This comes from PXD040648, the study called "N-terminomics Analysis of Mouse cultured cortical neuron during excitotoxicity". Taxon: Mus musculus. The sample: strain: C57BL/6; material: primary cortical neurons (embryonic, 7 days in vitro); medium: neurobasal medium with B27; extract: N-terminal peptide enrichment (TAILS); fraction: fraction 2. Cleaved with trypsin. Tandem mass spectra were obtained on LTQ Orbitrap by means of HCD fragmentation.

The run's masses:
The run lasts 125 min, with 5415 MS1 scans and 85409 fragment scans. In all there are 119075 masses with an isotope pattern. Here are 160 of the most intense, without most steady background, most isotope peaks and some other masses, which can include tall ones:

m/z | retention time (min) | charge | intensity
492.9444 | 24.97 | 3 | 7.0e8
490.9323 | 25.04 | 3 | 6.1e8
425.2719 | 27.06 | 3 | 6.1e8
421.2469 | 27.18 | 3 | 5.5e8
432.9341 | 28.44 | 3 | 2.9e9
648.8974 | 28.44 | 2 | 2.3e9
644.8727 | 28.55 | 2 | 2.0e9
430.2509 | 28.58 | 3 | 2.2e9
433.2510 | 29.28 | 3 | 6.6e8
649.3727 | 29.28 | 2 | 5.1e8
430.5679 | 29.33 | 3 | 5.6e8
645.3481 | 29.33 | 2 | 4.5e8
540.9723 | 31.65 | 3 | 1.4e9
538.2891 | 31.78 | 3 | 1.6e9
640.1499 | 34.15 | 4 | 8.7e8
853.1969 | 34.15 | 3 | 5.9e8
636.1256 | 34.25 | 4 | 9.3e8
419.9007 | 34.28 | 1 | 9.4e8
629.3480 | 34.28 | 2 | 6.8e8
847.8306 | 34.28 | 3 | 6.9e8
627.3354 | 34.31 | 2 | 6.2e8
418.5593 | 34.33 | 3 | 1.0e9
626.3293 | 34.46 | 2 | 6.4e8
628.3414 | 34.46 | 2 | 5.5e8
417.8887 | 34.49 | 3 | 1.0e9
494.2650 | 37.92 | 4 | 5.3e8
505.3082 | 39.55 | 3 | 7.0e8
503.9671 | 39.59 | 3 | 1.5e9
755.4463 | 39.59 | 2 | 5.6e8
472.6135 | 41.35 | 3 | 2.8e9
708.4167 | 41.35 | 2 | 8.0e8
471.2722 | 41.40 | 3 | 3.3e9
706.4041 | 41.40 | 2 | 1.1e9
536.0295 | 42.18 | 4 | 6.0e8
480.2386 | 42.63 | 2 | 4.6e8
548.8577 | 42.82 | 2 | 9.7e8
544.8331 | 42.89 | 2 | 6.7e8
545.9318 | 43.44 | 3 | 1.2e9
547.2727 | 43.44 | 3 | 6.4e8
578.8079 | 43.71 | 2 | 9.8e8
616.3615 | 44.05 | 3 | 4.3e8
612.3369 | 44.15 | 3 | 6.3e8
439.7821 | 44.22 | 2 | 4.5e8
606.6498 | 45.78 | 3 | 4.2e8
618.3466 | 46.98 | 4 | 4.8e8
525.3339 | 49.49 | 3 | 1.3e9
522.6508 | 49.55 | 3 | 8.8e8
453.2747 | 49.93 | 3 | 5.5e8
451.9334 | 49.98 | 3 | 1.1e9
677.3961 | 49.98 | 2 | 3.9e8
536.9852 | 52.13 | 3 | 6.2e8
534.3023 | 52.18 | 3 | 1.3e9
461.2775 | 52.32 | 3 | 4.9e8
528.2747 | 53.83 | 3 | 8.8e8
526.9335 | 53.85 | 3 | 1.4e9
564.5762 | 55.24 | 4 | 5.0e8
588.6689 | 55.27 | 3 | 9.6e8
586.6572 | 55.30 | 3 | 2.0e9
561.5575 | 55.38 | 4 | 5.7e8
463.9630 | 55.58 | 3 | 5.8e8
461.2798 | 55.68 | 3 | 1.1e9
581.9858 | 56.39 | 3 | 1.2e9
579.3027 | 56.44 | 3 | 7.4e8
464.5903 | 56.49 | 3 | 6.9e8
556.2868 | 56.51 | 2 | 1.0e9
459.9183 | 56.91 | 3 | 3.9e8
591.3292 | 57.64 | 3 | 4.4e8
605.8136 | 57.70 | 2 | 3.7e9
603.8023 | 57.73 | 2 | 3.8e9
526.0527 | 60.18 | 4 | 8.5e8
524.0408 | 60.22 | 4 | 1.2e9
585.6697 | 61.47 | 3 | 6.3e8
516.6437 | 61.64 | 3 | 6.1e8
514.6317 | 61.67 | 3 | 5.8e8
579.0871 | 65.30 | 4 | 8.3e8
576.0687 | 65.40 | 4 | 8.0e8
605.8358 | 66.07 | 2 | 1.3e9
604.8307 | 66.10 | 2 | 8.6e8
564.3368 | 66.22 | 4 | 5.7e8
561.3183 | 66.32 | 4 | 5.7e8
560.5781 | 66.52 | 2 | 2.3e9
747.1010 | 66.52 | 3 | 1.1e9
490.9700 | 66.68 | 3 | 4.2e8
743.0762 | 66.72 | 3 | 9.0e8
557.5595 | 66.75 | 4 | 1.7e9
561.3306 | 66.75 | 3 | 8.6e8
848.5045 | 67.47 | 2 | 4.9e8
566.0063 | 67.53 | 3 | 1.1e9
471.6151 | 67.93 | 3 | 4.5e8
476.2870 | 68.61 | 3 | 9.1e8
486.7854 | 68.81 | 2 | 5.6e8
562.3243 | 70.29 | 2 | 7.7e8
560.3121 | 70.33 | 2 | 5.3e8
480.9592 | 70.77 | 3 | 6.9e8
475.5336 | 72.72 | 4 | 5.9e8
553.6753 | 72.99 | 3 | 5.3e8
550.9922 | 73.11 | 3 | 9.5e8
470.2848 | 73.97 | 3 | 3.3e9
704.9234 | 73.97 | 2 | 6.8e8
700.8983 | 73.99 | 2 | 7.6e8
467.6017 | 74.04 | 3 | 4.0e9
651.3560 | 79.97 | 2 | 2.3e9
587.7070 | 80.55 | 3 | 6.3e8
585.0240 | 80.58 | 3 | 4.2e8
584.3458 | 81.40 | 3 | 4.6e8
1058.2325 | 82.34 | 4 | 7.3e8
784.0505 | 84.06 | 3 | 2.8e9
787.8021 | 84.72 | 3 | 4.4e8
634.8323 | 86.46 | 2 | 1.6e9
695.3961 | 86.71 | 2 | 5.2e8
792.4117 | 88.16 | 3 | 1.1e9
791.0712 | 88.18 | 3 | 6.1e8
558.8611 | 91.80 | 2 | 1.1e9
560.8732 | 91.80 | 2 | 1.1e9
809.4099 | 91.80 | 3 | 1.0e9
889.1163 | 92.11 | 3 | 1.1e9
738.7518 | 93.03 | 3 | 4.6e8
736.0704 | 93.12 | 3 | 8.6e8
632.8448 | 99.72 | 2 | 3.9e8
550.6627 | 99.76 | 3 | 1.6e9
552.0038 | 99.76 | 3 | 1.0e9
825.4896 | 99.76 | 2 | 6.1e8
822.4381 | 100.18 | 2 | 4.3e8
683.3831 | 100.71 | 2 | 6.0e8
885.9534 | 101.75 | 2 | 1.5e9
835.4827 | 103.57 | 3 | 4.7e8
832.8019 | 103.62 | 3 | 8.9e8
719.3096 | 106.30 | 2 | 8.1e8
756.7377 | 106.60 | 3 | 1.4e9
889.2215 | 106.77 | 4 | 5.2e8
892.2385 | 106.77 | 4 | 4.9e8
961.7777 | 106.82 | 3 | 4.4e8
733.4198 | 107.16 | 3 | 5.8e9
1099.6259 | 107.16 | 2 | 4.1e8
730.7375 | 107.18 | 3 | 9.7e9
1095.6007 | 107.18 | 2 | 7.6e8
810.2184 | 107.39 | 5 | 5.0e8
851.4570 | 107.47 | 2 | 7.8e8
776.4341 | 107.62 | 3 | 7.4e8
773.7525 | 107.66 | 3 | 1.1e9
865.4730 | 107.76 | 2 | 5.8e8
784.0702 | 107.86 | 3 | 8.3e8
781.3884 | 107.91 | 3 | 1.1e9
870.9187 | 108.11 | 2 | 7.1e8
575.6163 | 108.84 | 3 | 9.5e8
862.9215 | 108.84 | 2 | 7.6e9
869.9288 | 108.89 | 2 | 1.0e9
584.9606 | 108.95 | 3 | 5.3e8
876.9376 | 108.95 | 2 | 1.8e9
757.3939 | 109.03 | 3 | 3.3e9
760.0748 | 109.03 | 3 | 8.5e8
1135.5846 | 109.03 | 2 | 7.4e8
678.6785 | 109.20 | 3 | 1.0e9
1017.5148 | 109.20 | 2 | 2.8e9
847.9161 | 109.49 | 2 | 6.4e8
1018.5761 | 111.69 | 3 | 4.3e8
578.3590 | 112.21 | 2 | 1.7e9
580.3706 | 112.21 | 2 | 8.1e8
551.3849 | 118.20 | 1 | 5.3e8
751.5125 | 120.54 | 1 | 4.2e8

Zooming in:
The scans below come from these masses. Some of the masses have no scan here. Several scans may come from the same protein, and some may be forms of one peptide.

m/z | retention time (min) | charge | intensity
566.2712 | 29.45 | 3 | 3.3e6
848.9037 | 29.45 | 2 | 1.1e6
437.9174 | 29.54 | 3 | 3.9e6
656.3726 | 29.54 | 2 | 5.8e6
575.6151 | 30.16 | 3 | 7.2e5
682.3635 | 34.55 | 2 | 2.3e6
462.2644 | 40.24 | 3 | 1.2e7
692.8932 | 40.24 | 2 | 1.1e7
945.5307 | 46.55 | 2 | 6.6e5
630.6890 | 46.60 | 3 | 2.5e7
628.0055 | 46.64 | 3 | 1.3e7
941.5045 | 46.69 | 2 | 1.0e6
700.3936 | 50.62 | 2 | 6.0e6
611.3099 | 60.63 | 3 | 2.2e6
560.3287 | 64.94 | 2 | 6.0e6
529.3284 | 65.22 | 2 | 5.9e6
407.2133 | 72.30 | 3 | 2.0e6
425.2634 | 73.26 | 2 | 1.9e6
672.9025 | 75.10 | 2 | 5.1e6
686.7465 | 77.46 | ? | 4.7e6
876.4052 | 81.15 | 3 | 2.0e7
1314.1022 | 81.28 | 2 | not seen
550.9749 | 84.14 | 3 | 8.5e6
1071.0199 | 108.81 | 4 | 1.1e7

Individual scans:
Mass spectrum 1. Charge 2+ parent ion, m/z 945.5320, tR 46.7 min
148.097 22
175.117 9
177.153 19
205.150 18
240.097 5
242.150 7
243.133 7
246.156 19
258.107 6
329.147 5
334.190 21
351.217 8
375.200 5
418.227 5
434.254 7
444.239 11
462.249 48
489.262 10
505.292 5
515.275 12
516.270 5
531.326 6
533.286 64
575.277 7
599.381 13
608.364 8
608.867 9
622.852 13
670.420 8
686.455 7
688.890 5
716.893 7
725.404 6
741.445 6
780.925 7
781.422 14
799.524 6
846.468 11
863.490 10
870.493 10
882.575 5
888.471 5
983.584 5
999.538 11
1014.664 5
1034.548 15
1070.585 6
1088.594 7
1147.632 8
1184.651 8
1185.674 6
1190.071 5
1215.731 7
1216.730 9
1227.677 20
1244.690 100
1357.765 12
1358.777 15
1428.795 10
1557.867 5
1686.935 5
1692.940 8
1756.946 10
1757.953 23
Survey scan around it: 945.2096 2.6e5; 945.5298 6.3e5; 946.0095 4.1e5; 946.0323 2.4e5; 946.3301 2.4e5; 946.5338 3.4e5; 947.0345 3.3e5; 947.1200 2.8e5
Peak annotations:
mz,ion
175.117,y1
246.156,y2
375.200,y3
575.277,y5
863.490,y8
489.262,y9^2+
1034.548,y10
1147.632,y11
1244.690,y12
622.852,y12^2+
1357.765,y13
1428.795,y14
1756.946,y17
205.150,b2
334.190,b3
462.249,b4
533.286,b5
846.468,y8-NH3
1227.677,y12-NH3
444.239,b4-H2O
515.275,b5-H2O
725.404,b7-H2O
177.153,a2
434.254,a4
505.292,a5
240.097,int EQ-H2O
258.107,int EQ
329.147,int AEQ
599.381,int PLGNGK[+32.0564]
1358.777,y13 M+1
Leading candidate: [+32.0564]-TAEQALPLGNGK[+32.0564]AAEEAR (fairly confident, 90%)
From: Sodium- and chloride-dependent GABA transporter 3 (Slc6a11, P31650)

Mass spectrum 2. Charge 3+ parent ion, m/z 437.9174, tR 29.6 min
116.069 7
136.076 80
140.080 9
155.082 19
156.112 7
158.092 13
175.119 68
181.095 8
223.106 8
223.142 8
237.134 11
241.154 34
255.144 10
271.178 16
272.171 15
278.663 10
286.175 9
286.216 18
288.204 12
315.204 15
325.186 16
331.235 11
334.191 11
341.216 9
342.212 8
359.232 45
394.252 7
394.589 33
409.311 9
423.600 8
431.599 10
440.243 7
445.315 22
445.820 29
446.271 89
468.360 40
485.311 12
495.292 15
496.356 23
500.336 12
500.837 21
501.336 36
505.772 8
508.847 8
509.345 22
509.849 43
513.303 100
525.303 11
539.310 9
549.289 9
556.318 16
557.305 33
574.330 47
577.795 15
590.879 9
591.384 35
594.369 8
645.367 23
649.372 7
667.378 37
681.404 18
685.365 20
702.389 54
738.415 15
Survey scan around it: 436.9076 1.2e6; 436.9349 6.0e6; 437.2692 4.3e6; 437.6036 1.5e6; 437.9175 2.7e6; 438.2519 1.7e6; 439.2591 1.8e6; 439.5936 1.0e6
Peak annotations:
mz,ion
175.119,y1
288.204,y2
446.271,y4
574.330,y5
645.367,y6
702.389,y7
359.232,b3
513.303,b5
667.378,b7
334.191,b7^2+
738.415,b8
158.092,y1-NH3
271.178,y2-NH3
342.212,y3-NH3
556.318,y5-H2O
557.305,y5-NH3
278.663,y5-H2O^2+
685.365,y7-NH3
241.154,b2-NH3
341.216,b3-H2O
495.292,b5-H2O
649.372,b7-H2O
325.186,b7-H2O^2+
331.235,a3
485.311,a5
155.082,int PG
Leading candidate: TK[+28.0313]TPGPGAQSALR (fairly confident, 85%)
From: Small ribosomal subunit protein uS11 (Rps14, P62264)

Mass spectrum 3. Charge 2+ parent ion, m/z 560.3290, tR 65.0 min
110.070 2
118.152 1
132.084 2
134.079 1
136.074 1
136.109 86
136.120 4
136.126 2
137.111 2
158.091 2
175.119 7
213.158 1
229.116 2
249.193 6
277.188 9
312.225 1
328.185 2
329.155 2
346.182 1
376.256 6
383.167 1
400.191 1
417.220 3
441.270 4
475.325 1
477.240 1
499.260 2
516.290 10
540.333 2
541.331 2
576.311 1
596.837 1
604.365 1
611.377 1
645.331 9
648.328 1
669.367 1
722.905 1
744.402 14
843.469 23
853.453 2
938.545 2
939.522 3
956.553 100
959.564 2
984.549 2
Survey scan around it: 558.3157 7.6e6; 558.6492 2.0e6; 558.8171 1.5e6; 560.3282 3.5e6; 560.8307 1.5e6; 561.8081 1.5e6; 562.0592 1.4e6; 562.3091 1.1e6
Peak annotations:
mz,ion
175.119,y1
346.182,y3
417.220,y4
516.290,y5
645.331,y6
744.402,y7
843.469,y8
956.553,y9
277.188,b2
376.256,b3
475.325,b4
604.365,b5
158.091,y1-NH3
329.155,y3-NH3
400.191,y4-NH3
499.260,y5-NH3
938.545,y9-H2O
939.522,y9-NH3
136.109,a1
249.193,a2
213.158,int LV
229.116,int VE
312.225,int LVV
328.185,int VVE
441.270,int LVVE
Leading candidate: [+32.0564]-MLVVEVANGR (fairly confident, 90%)
From: tRNA-splicing endonuclease subunit Sen34 (Tsen34, Q8BMZ5)

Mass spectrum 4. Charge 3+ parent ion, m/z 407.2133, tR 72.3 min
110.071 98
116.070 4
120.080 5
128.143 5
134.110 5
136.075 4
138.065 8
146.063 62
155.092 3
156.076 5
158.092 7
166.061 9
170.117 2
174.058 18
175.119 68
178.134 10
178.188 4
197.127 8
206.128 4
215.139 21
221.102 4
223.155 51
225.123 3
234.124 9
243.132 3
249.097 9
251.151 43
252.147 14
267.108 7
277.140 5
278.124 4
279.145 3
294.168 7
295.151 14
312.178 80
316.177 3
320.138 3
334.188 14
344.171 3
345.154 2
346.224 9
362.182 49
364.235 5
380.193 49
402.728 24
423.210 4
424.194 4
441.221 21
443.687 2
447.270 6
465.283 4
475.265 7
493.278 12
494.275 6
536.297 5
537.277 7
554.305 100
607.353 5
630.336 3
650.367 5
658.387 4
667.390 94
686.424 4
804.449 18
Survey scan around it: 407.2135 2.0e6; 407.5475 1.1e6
Peak annotations:
mz,ion
175.119,y1
312.178,y2
441.221,y3
554.305,y4
667.390,y5
804.449,y6
402.728,y6^2+
174.058,b1
158.092,y1-NH3
294.168,y2-H2O
295.151,y2-NH3
423.210,y3-H2O
424.194,y3-NH3
536.297,y4-H2O
537.277,y4-NH3
650.367,y5-NH3
146.063,a1
215.139,int EL-CO
223.155,int LH-CO
225.123,int EL-H2O
243.132,int EL
249.097,int EH-H2O
251.151,int LH
267.108,int EH
362.182,int ELH-H2O
364.235,int LHI
380.193,int ELH
493.278,int ELHI
110.071,imm(H)
Leading candidate: [+42.0106]-MELHILEHR (confident, 99%)
From: Cytosolic arginine sensor for mTORC1 subunit 1 (Castor1, Q9CWQ8) (or a close relative)

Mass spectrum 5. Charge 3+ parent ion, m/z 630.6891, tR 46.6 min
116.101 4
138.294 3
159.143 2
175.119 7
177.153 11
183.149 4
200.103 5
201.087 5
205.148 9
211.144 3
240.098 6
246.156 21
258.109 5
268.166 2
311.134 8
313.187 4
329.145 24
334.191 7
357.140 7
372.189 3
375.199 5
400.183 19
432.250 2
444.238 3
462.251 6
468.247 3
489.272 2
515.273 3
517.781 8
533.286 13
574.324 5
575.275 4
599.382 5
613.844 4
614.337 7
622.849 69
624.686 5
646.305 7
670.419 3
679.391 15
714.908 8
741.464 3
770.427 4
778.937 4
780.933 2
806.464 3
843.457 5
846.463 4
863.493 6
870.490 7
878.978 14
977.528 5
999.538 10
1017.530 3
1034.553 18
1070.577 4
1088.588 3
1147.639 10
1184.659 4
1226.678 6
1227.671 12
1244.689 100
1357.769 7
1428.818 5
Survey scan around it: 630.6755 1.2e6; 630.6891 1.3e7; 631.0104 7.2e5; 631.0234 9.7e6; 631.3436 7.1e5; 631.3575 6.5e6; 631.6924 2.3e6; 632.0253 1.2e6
The same neutral mass as scan 1, in a different charge state and at about the same time. The peaks in common include scan 1's y8, y9^2+, y10, y11, y12, y12^2+, y13 and y14.
Peak annotations:
mz,ion
175.119,y1
246.156,y2
375.199,y3
575.275,y5
806.464,y7
863.493,y8
432.250,y8^2+
977.528,y9
489.272,y9^2+
1034.553,y10
517.781,y10^2+
1147.639,y11
574.324,y11^2+
1244.689,y12
622.849,y12^2+
1357.769,y13
679.391,y13^2+
1428.818,y14
714.908,y14^2+
778.937,y15^2+
843.457,y16^2+
878.978,y17^2+
205.148,b2
334.191,b3
462.251,b4
533.286,b5
846.463,y8-NH3
1017.530,y10-NH3
1226.678,y12-H2O
1227.671,y12-NH3
613.844,y12-H2O^2+
614.337,y12-NH3^2+
770.427,y15-NH3^2+
444.238,b4-H2O
515.273,b5-H2O
177.153,a2
624.686,prec-H2O^3+
183.149,int LP-CO
200.103,int QA
201.087,int AE
211.144,int LP
240.098,int EQ-H2O
258.109,int EQ
268.166,int PLG
311.134,int AEQ-H2O
313.187,int QAL
329.145,int AEQ
400.183,int AEQA
599.382,int PLGNGK[+32.0564]
Leading candidate: [+32.0564]-TAEQALPLGNGK[+32.0564]AAEEAR (fairly confident, 90%)
From: Sodium- and chloride-dependent GABA transporter 3 (Slc6a11, P31650)

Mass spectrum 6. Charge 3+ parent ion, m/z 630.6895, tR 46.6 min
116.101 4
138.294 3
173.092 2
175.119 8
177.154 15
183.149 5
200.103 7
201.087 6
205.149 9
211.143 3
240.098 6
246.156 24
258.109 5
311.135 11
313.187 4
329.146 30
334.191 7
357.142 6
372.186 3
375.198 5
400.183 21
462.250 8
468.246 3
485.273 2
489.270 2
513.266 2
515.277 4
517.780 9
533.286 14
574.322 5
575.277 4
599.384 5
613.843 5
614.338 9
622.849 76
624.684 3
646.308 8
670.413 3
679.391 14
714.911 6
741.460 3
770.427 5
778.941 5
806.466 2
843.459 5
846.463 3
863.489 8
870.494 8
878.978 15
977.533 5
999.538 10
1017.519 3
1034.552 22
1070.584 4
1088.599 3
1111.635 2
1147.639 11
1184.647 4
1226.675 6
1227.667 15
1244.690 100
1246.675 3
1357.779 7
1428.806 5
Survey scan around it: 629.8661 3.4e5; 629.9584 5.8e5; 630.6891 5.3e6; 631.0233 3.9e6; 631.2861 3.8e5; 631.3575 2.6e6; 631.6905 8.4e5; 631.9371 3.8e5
The same precursor as scan 5 and at about the same time. Recurring here: that scan's y12^2+, y13, y13^2+, y14, y14^2+, y15^2+, y16^2+ and y17^2+.
Peak annotations:
mz,ion
175.119,y1
246.156,y2
375.198,y3
575.277,y5
806.466,y7
863.489,y8
977.533,y9
489.270,y9^2+
1034.552,y10
517.780,y10^2+
1147.639,y11
574.322,y11^2+
1244.690,y12
622.849,y12^2+
1357.779,y13
679.391,y13^2+
1428.806,y14
714.911,y14^2+
778.941,y15^2+
843.459,y16^2+
878.978,y17^2+
205.149,b2
334.191,b3
462.250,b4
533.286,b5
846.463,y8-NH3
1017.519,y10-NH3
1226.675,y12-H2O
1227.667,y12-NH3
613.843,y12-H2O^2+
614.338,y12-NH3^2+
770.427,y15-NH3^2+
515.277,b5-H2O
177.154,a2
624.684,prec-H2O^3+
173.092,int AE-CO
183.149,int LP-CO
200.103,int QA
201.087,int AE
211.143,int LP
240.098,int EQ-H2O
258.109,int EQ
311.135,int AEQ-H2O
313.187,int QAL
329.146,int AEQ
400.183,int AEQA
599.384,int PLGNGK[+32.0564]
Leading candidate: [+32.0564]-TAEQALPLGNGK[+32.0564]AAEEAR (fairly confident, 90%)
From: Sodium- and chloride-dependent GABA transporter 3 (Slc6a11, P31650)

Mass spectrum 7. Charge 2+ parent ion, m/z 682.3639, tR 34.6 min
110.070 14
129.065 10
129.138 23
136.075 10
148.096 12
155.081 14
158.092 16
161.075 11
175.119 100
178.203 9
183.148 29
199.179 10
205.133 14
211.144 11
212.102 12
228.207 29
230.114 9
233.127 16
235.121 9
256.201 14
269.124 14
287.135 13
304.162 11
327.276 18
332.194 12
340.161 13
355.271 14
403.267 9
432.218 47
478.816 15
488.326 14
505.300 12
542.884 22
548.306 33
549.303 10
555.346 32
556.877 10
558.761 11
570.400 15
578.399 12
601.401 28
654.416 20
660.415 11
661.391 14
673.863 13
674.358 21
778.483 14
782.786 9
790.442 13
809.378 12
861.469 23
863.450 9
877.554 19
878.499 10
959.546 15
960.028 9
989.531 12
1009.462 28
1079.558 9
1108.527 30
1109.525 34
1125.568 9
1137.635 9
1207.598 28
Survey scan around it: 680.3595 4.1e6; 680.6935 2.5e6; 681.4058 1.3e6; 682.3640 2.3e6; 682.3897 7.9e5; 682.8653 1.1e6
Peak annotations:
mz,ion
175.119,y1
304.162,y2
432.218,y3
809.378,y6
1009.462,y8
1108.527,y9
1207.598,y10
256.201,b2
355.271,b3
555.346,b5
654.416,b6
158.092,y1-NH3
287.135,y2-NH3
129.138,a1
228.207,a2
327.276,a3
136.075,imm(Y)
1109.525,y9 M+1
Leading candidate: [+28.0313]-KVVAEVYDQER (tentative, 60%); K[+28.0313]VVAEVYDQER (doubtful, 30%)
From: Poly(U)-binding-splicing factor PUF60 (Puf60, Q3UEB3)

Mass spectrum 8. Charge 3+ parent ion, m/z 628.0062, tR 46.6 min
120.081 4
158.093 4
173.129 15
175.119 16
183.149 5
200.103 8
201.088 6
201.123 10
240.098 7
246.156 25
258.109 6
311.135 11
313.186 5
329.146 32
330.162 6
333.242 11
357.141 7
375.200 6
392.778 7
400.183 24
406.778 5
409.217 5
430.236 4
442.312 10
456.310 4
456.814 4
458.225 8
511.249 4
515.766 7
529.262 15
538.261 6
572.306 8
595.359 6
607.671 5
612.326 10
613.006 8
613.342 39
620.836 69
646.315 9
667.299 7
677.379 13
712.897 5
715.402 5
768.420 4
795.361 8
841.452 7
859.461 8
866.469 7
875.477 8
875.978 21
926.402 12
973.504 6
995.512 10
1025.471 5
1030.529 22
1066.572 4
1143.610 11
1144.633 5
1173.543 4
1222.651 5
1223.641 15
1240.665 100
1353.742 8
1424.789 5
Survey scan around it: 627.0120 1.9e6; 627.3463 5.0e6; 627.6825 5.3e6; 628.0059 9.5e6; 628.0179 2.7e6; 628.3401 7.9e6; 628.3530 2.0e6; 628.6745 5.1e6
Relative to scan 5, the neutral mass is about 8.05 Da lighter. The peaks in common include scan 5's y1, y2 and y3.
Peak annotations:
mz,ion
175.119,y1
246.156,y2
375.200,y3
646.315,y6
859.461,y8
430.236,y8^2+
973.504,y9
1030.529,y10
515.766,y10^2+
1143.610,y11
572.306,y11^2+
1240.665,y12
620.836,y12^2+
1353.742,y13
677.379,y13^2+
1424.789,y14
712.897,y14^2+
841.452,y16^2+
201.123,b2
330.162,b3
458.225,b4
529.262,b5
158.093,y1-NH3
1222.651,y12-H2O
1223.641,y12-NH3
612.326,y12-NH3^2+
768.420,y15-NH3^2+
511.249,b5-H2O
173.129,a2
200.103,int QA
201.088,int AE
240.098,int EQ-H2O
258.109,int EQ
311.135,int AEQ-H2O
313.186,int QAL
329.146,int AEQ
400.183,int AEQA
595.359,int PLGNGK[+28.0313]
Leading candidate: [+28.0313]-TAEQALPLGNGK[+28.0313]AAEEAR (fairly confident, 90%)
From: Sodium- and chloride-dependent GABA transporter 3 (Slc6a11, P31650)

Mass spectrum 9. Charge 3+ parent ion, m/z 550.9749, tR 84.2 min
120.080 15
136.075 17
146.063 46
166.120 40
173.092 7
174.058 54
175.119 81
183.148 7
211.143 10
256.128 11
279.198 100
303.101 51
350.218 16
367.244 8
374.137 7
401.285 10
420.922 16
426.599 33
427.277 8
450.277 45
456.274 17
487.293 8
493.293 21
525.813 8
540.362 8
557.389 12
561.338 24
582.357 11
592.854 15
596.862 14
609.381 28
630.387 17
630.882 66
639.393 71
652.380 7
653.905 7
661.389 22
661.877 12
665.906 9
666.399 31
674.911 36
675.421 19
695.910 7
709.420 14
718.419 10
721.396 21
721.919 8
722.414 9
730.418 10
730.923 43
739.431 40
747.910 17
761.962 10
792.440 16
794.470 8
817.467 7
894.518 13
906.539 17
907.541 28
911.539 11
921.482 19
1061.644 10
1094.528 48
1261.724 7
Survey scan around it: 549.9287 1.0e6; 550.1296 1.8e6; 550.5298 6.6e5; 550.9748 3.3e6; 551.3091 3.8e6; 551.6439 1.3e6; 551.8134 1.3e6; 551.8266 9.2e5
Peak annotations:
mz,ion
175.119,y1
557.389,y4
279.198,y4^2+
911.539,y8
456.274,y8^2+
639.393,y11^2+
426.599,y11^3+
674.911,y12^2+
450.277,y12^3+
739.431,y13^2+
493.293,y13^3+
174.058,b1
303.101,b2
374.137,b3
1094.528,b10
427.277,y3-NH3
540.362,y4-NH3
894.518,y8-NH3
525.813,y9-NH3^2+
582.357,y10-NH3^2+
630.387,y11-H2O^2+
630.882,y11-NH3^2+
665.906,y12-H2O^2+
666.399,y12-NH3^2+
730.923,y13-NH3^2+
146.063,a1
183.148,int PL-CO
211.143,int PL
367.244,int PLR
Leading candidate: [+42.0106]-MEAPLRPAADILRR (fairly confident, 90%)
From: Mitogen-activated protein kinase kinase kinase kinase 5 (Map4k5, Q8BPM2)

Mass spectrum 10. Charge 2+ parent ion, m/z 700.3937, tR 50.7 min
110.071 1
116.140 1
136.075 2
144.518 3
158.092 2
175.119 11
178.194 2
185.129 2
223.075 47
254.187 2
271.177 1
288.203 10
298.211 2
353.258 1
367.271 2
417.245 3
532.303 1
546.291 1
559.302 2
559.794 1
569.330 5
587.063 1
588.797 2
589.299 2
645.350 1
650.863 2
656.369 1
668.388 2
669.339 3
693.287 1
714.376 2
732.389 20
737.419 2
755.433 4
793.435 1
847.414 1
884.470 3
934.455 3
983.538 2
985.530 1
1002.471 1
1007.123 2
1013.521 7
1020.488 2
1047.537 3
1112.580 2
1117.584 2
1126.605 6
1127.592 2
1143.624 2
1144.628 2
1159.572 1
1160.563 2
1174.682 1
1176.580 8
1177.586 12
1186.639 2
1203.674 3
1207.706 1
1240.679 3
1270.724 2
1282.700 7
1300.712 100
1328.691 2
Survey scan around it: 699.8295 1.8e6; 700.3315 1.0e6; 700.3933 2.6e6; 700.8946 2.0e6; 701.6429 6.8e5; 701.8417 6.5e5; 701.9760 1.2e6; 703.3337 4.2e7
Peak annotations:
mz,ion
175.119,y1
288.203,y2
417.245,y3
546.291,y4
645.350,y5
732.389,y6
847.414,y7
934.455,y8
1047.537,y9
1203.674,y10
1300.712,y11
650.863,y11^2+
353.258,b3
668.388,b6
755.433,b7
983.538,b9
1112.580,b10
158.092,y1-NH3
271.177,y2-NH3
714.376,y6-H2O
1186.639,y10-NH3
1282.700,y11-H2O
737.419,b7-H2O
254.187,int PK[+28.0313]
367.271,int PK[+28.0313]L
569.330,int PK[+28.0313]LSD
Leading candidate: [+28.0313]-APK[+28.0313]LSDSVEELR (fairly confident, 90%)
From: a variant or close relative of Mitochondrial import receptor subunit TOM34 (Tomm34, Q9CYG7)

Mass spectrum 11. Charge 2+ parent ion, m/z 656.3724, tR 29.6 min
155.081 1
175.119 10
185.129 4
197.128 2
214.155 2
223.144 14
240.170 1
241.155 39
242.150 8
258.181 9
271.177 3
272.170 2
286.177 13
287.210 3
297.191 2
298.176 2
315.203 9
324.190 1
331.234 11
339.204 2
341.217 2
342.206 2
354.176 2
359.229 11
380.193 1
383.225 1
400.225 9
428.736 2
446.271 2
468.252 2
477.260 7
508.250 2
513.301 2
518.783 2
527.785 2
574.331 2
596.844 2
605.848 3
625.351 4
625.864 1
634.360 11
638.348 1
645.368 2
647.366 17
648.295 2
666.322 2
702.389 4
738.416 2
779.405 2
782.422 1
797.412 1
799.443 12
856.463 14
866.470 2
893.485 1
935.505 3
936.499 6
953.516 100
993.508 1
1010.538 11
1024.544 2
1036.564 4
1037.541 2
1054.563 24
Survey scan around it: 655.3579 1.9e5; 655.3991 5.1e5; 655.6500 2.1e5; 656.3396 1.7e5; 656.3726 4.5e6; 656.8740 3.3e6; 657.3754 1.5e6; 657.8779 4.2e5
The same neutral mass as scan 2, in a different charge state and at about the same time. Recurring here: that scan's b3, b5, b8, y1, y4, y5, y6 and y7.
Peak annotations:
mz,ion
175.119,y1
446.271,y4
574.331,y5
645.368,y6
702.389,y7
799.443,y8
400.225,y8^2+
856.463,y9
428.736,y9^2+
1054.563,y11
527.785,y11^2+
605.848,y12^2+
258.181,b2
359.229,b3
513.301,b5
738.416,b8
866.470,b9
477.260,b10^2+
1024.544,b11
271.177,y2-NH3
782.422,y8-NH3
1037.541,y11-NH3
518.783,y11-H2O^2+
596.844,y12-H2O^2+
240.170,b2-H2O
241.155,b2-NH3
341.217,b3-H2O
342.206,b3-NH3
468.252,b10-H2O^2+
331.234,a3
647.366,prec-H2O^2+
155.081,int PG
185.129,int AL
354.176,int PGAQ
380.193,int PGPGA
508.250,int PGPGAQ
Leading candidate: TK[+28.0313]TPGPGAQSALR (fairly confident, 90%)
From: Small ribosomal subunit protein uS11 (Rps14, P62264)

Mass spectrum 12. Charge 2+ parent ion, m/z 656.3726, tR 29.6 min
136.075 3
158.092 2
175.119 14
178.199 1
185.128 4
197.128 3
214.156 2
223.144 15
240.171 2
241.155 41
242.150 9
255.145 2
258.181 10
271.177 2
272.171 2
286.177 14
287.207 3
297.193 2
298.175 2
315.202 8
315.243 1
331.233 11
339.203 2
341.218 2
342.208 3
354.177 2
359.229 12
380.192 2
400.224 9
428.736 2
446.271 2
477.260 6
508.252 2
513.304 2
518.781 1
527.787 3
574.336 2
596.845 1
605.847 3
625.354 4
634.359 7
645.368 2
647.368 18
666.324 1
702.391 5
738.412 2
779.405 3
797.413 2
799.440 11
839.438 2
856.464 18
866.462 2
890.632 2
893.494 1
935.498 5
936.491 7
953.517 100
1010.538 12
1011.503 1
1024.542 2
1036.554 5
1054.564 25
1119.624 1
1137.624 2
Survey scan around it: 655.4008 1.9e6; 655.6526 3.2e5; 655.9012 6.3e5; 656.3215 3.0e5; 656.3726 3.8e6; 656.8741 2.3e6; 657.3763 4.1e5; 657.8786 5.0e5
Same neutral mass as scan 2, at another charge and at about the same time. Recurring here: that scan's b3, b5, b8, y1, y4, y5, y6 and y7.
Peak annotations:
mz,ion
175.119,y1
446.271,y4
574.336,y5
645.368,y6
702.391,y7
799.440,y8
400.224,y8^2+
856.464,y9
428.736,y9^2+
1054.564,y11
527.787,y11^2+
605.847,y12^2+
258.181,b2
359.229,b3
513.304,b5
738.412,b8
477.260,b10^2+
1024.542,b11
1137.624,b12
158.092,y1-NH3
271.177,y2-NH3
839.438,y9-NH3
1036.554,y11-H2O
518.781,y11-H2O^2+
596.845,y12-H2O^2+
240.171,b2-H2O
241.155,b2-NH3
341.218,b3-H2O
935.498,b10-H2O
1119.624,b12-H2O
331.233,a3
647.368,prec-H2O^2+
185.128,int AL
354.177,int PGAQ
380.192,int PGPGA
508.252,int PGPGAQ
Leading candidate: TK[+28.0313]TPGPGAQSALR (fairly confident, 90%)
From: Small ribosomal subunit protein uS11 (Rps14, P62264)

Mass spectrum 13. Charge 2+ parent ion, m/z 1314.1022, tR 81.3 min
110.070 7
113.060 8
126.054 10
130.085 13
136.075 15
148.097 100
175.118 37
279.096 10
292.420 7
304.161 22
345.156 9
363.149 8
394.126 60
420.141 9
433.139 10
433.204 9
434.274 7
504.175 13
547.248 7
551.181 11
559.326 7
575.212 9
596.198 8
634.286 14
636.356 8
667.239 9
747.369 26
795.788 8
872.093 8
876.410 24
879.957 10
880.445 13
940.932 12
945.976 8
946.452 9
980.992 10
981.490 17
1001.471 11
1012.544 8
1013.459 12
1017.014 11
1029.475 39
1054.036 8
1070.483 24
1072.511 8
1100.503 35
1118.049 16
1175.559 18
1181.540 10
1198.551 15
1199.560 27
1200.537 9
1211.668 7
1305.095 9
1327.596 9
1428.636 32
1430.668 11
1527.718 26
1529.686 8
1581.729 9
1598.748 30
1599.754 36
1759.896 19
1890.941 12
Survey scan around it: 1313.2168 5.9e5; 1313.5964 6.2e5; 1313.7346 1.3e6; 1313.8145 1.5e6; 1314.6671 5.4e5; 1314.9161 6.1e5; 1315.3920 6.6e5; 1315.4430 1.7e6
Peak annotations: nothing assigned
Leading candidate: not identified

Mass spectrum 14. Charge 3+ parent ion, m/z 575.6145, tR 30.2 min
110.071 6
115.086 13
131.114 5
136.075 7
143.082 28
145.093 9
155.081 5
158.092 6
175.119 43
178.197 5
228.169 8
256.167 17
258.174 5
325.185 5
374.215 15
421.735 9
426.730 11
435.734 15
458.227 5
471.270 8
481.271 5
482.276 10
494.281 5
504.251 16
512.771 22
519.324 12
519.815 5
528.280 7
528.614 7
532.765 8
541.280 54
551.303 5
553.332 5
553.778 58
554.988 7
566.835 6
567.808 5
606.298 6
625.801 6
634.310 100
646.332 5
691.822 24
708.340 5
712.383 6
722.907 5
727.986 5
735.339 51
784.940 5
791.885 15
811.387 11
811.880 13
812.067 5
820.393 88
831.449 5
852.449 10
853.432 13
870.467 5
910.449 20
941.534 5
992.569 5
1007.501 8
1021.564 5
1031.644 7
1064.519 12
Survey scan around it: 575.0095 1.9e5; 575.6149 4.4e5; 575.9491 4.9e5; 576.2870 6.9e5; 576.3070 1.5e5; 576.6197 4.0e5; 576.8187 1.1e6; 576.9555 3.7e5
Peak annotations:
mz,ion
175.119,y1
374.215,y3
512.771,y10^2+
541.280,y11^2+
634.310,y13^2+
691.822,y14^2+
735.339,y15^2+
791.885,y16^2+
820.393,y17^2+
143.082,b2
256.167,b3
458.227,b5
158.092,y1-NH3
910.449,y9-NH3
1007.501,y10-NH3
504.251,y10-NH3^2+
1064.519,y11-NH3
532.765,y11-NH3^2+
625.801,y13-NH3^2+
811.387,y17-H2O^2+
811.880,y17-NH3^2+
325.185,b4-H2O
115.086,a2
228.169,a3
155.081,int GP
Leading candidate: [+28.0313]-GGLSDGEGPPGGRGEAQR (fairly confident, 85%)
From: Synaptic vesicle glycoprotein 2A (Sv2a, Q9JIS5)

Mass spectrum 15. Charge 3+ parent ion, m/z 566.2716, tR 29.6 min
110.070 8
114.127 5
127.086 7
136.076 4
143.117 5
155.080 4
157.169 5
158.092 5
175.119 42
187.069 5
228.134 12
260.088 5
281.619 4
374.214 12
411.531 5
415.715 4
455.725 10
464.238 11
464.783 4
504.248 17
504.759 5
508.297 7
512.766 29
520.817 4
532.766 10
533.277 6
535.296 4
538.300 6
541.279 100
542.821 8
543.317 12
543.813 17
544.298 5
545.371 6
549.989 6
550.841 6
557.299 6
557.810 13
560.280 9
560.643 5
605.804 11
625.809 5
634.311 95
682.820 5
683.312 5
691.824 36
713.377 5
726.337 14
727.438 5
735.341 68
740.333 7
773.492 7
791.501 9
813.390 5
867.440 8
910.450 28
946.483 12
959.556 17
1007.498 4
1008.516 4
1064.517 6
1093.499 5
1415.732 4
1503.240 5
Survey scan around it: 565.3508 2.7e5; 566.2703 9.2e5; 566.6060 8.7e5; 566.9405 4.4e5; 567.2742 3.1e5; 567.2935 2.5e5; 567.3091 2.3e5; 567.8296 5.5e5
Relative to scan 14, the neutral mass is about 28.03 Da lighter. Shared peaks include that scan's y1, y3, y10^2+, y11^2+, y13^2+, y14^2+ and y15^2+. Shifted by that mass: scan 14's b3 to 228.134.
Peak annotations:
mz,ion
175.119,y1
374.214,y3
560.280,y5
415.715,y8^2+
464.238,y9^2+
512.766,y10^2+
541.279,y11^2+
605.804,y12^2+
634.311,y13^2+
691.824,y14^2+
735.341,y15^2+
228.134,b3
158.092,y1-NH3
813.390,y8-NH3
910.450,y9-NH3
455.725,y9-NH3^2+
1007.498,y10-NH3
1064.517,y11-NH3
532.766,y11-NH3^2+
682.820,y14-H2O^2+
683.312,y14-NH3^2+
726.337,y15-H2O^2+
127.086,int GP-CO
155.080,int GP
187.069,int GE
260.088,int SDG
Leading candidate: GGLSDGEGPPGGRGEAQR (confident, 99%)
From: Synaptic vesicle glycoprotein 2A (Sv2a, Q9JIS5)

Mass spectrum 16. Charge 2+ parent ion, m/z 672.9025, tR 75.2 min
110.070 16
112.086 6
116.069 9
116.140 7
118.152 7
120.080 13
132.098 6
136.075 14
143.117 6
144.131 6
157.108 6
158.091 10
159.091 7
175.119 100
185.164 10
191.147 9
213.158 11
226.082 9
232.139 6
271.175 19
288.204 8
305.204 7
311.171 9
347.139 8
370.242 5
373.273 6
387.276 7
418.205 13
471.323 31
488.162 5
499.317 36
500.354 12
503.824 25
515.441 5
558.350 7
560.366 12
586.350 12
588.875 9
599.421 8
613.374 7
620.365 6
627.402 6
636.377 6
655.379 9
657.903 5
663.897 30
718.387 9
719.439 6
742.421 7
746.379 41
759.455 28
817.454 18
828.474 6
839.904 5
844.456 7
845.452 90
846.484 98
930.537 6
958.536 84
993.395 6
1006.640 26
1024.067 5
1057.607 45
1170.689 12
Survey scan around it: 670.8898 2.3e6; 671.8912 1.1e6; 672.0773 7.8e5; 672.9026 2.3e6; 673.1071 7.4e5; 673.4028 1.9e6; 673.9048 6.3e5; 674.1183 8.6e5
Peak annotations:
mz,ion
175.119,y1
288.204,y2
387.276,y3
500.354,y4
599.421,y5
759.455,y6
586.350,b6
746.379,b7
845.452,b8
958.536,b9
1057.607,b10
1170.689,b11
157.108,y1-H2O
158.091,y1-NH3
271.175,y2-NH3
370.242,y3-NH3
742.421,y6-NH3
718.387,a7
817.454,a8
930.537,a9
663.897,prec-H2O^2+
185.164,int VI-CO
213.158,int VI
112.086,imm(R-NH3)
Leading candidate: [+32.0564]-ASGLQPC[+57.0215]VIVIR (fairly confident, 90%)
From: Zinc finger RNA binding protein 2 (Zfr2, E9Q5M4)

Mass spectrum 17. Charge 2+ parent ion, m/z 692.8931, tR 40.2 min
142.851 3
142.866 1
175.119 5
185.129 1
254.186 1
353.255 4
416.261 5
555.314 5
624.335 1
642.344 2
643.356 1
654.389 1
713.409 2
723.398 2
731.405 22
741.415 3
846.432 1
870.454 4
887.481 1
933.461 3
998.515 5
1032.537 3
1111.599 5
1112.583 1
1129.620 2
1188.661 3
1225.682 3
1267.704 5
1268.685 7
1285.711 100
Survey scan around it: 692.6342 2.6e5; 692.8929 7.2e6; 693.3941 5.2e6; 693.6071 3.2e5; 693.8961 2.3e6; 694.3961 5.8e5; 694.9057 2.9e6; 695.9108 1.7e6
Peak annotations:
mz,ion
175.119,y1
416.261,y3
731.405,y6
846.432,y7
933.461,y8
1032.537,y9
1188.661,y10
1285.711,y11
643.356,y11^2+
353.255,b3
654.389,b6
741.415,b7
1267.704,y11-H2O
1268.685,y11-NH3
723.398,b7-H2O
254.186,int PK[+28.0313]
555.314,int PK[+28.0313]VSD
642.344,int PK[+28.0313]VSDS
Leading candidate: [+28.0313]-APK[+28.0313]VSDSVEQLR (fairly confident, 90%)
From: Mitochondrial import receptor subunit TOM34 (Tomm34, Q9CYG7)

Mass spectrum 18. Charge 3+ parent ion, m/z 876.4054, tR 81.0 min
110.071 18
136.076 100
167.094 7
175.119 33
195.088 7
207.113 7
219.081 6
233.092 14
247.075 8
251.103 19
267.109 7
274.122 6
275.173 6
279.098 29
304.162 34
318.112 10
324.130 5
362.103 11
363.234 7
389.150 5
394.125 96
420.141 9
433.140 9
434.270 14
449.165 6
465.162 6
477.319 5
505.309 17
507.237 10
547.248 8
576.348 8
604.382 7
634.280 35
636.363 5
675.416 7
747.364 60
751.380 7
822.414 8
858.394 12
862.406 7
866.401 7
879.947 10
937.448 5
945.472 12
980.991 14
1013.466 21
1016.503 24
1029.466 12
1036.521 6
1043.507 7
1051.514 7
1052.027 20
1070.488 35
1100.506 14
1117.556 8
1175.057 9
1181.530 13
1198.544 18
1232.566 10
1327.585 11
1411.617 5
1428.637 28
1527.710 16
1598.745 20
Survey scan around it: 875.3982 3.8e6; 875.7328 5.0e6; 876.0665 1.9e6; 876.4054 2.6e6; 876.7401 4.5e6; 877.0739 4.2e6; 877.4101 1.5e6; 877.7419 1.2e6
Peak annotations: nothing assigned
Leading candidate: not identified

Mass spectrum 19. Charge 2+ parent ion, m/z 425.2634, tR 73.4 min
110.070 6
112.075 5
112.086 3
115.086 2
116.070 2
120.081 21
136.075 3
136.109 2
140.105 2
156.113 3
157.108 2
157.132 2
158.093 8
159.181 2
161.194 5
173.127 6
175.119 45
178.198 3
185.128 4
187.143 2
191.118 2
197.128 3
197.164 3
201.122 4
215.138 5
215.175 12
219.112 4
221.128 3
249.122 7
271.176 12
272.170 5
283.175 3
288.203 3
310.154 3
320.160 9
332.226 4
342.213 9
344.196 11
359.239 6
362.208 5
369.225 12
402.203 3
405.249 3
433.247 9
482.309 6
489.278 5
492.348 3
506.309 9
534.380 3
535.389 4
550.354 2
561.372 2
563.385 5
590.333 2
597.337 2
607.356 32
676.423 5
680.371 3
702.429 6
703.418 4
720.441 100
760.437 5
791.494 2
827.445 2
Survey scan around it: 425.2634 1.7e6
Peak annotations:
mz,ion
175.119,y1
288.203,y2
359.239,y3
506.309,y4
607.356,y5
720.441,y6
157.108,y1-H2O
158.093,y1-NH3
271.176,y2-NH3
342.213,y3-NH3
489.278,y4-NH3
590.333,y5-NH3
702.429,y6-H2O
703.418,y6-NH3
215.175,a2
157.132,int AL-CO
185.128,int AL
187.143,int LT-CO
191.118,int FA-CO
197.128,int LT-H2O
215.138,int LT
219.112,int FA
221.128,int TF-CO
249.122,int TF
320.160,int TFA
344.196,int LTF-H2O
362.208,int LTF
433.247,int LTFA
112.086,imm(R-NH3)
120.081,imm(F)
Leading candidate: [+28.0313]-TLTFALR (fairly confident, 90%)
From: m7GpppX diphosphatase (Dcps, Q9DAR7)

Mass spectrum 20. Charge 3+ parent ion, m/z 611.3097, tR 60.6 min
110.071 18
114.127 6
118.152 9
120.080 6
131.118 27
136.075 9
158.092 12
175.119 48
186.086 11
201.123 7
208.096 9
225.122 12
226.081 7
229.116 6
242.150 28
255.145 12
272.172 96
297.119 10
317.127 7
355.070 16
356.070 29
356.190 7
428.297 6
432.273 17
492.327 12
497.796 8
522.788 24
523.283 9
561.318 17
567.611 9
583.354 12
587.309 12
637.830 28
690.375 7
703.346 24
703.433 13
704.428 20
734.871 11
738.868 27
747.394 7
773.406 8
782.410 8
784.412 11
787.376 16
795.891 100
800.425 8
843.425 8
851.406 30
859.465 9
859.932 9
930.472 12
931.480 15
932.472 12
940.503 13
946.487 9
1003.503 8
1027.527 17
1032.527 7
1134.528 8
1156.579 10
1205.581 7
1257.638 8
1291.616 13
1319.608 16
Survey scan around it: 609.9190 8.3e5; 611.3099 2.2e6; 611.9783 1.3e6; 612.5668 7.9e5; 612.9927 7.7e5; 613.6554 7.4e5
Peak annotations:
mz,ion
175.119,y1
272.172,y2
522.788,y9^2+
587.309,y10^2+
637.830,y11^2+
703.346,y12^2+
738.868,y13^2+
795.891,y14^2+
242.150,b2
356.190,b3
158.092,y1-NH3
255.145,y2-NH3
784.412,y6-NH3
940.503,y8-NH3
1027.527,y9-NH3
1156.579,y10-NH3
1257.638,y11-NH3
787.376,y14-NH3^2+
851.406,y15-NH3^2+
225.122,b2-NH3
186.086,int NA
317.127,int NAM
Leading candidate: LQNAMTESGVMLREPR (confident, 99%)
From: Large ribosomal subunit protein uL18m (Mrpl18, Q9CQL5)

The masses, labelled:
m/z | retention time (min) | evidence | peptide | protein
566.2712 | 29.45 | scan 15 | GGLSDGEGPPGGRGEAQR | Sv2a
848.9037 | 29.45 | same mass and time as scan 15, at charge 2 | GGLSDGEGPPGGRGEAQR | Sv2a
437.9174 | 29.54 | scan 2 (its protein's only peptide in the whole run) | TK[+28.0313]TPGPGAQSALR | Rps14 (rests on one peptide)
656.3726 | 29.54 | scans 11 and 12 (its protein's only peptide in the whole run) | TK[+28.0313]TPGPGAQSALR | Rps14 (rests on one peptide)
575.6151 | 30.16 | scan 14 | [+28.0313]-GGLSDGEGPPGGRGEAQR | Sv2a
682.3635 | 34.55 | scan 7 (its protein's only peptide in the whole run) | [+28.0313]-KVVAEVYDQER (site uncertain) | Puf60 (rests on one peptide)
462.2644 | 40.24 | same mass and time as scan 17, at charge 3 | [+28.0313]-APK[+28.0313]VSDSVEQLR | Tomm34
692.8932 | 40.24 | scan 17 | [+28.0313]-APK[+28.0313]VSDSVEQLR | Tomm34
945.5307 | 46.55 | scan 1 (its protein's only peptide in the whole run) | [+32.0564]-TAEQALPLGNGK[+32.0564]AAEEAR | Slc6a11 (rests on one peptide)
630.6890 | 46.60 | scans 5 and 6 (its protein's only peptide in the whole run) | [+32.0564]-TAEQALPLGNGK[+32.0564]AAEEAR | Slc6a11 (rests on one peptide)
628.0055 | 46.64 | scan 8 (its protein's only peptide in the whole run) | [+28.0313]-TAEQALPLGNGK[+28.0313]AAEEAR | Slc6a11 (rests on one peptide)
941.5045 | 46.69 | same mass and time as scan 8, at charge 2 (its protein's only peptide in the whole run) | [+28.0313]-TAEQALPLGNGK[+28.0313]AAEEAR | Slc6a11 (rests on one peptide)
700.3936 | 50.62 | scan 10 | [+28.0313]-APK[+28.0313]LSDSVEELR | a variant or close relative of Tomm34
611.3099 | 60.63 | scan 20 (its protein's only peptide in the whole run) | LQNAMTESGVMLREPR | Mrpl18 (rests on one peptide)
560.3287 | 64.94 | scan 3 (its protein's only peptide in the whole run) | [+32.0564]-MLVVEVANGR | Tsen34 (rests on one peptide)
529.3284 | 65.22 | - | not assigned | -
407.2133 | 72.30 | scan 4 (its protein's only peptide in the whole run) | [+42.0106]-MELHILEHR | Castor1 (or a close relative) (rests on one peptide)
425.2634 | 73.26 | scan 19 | [+28.0313]-TLTFALR | Dcps
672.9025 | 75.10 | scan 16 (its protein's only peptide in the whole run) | [+32.0564]-ASGLQPC[+57.0215]VIVIR | Zfr2 (rests on one peptide)
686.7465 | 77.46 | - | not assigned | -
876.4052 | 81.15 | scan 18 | not assigned | -
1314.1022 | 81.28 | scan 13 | not assigned | -
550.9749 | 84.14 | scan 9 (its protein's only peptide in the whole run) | [+42.0106]-MEAPLRPAADILRR | Map4k5 (rests on one peptide)
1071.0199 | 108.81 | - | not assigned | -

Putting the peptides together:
- Scans 10 and 17: 2 peptides of Mitochondrial import receptor subunit TOM34 (Tomm34, Q9CYG7) or of its close relatives.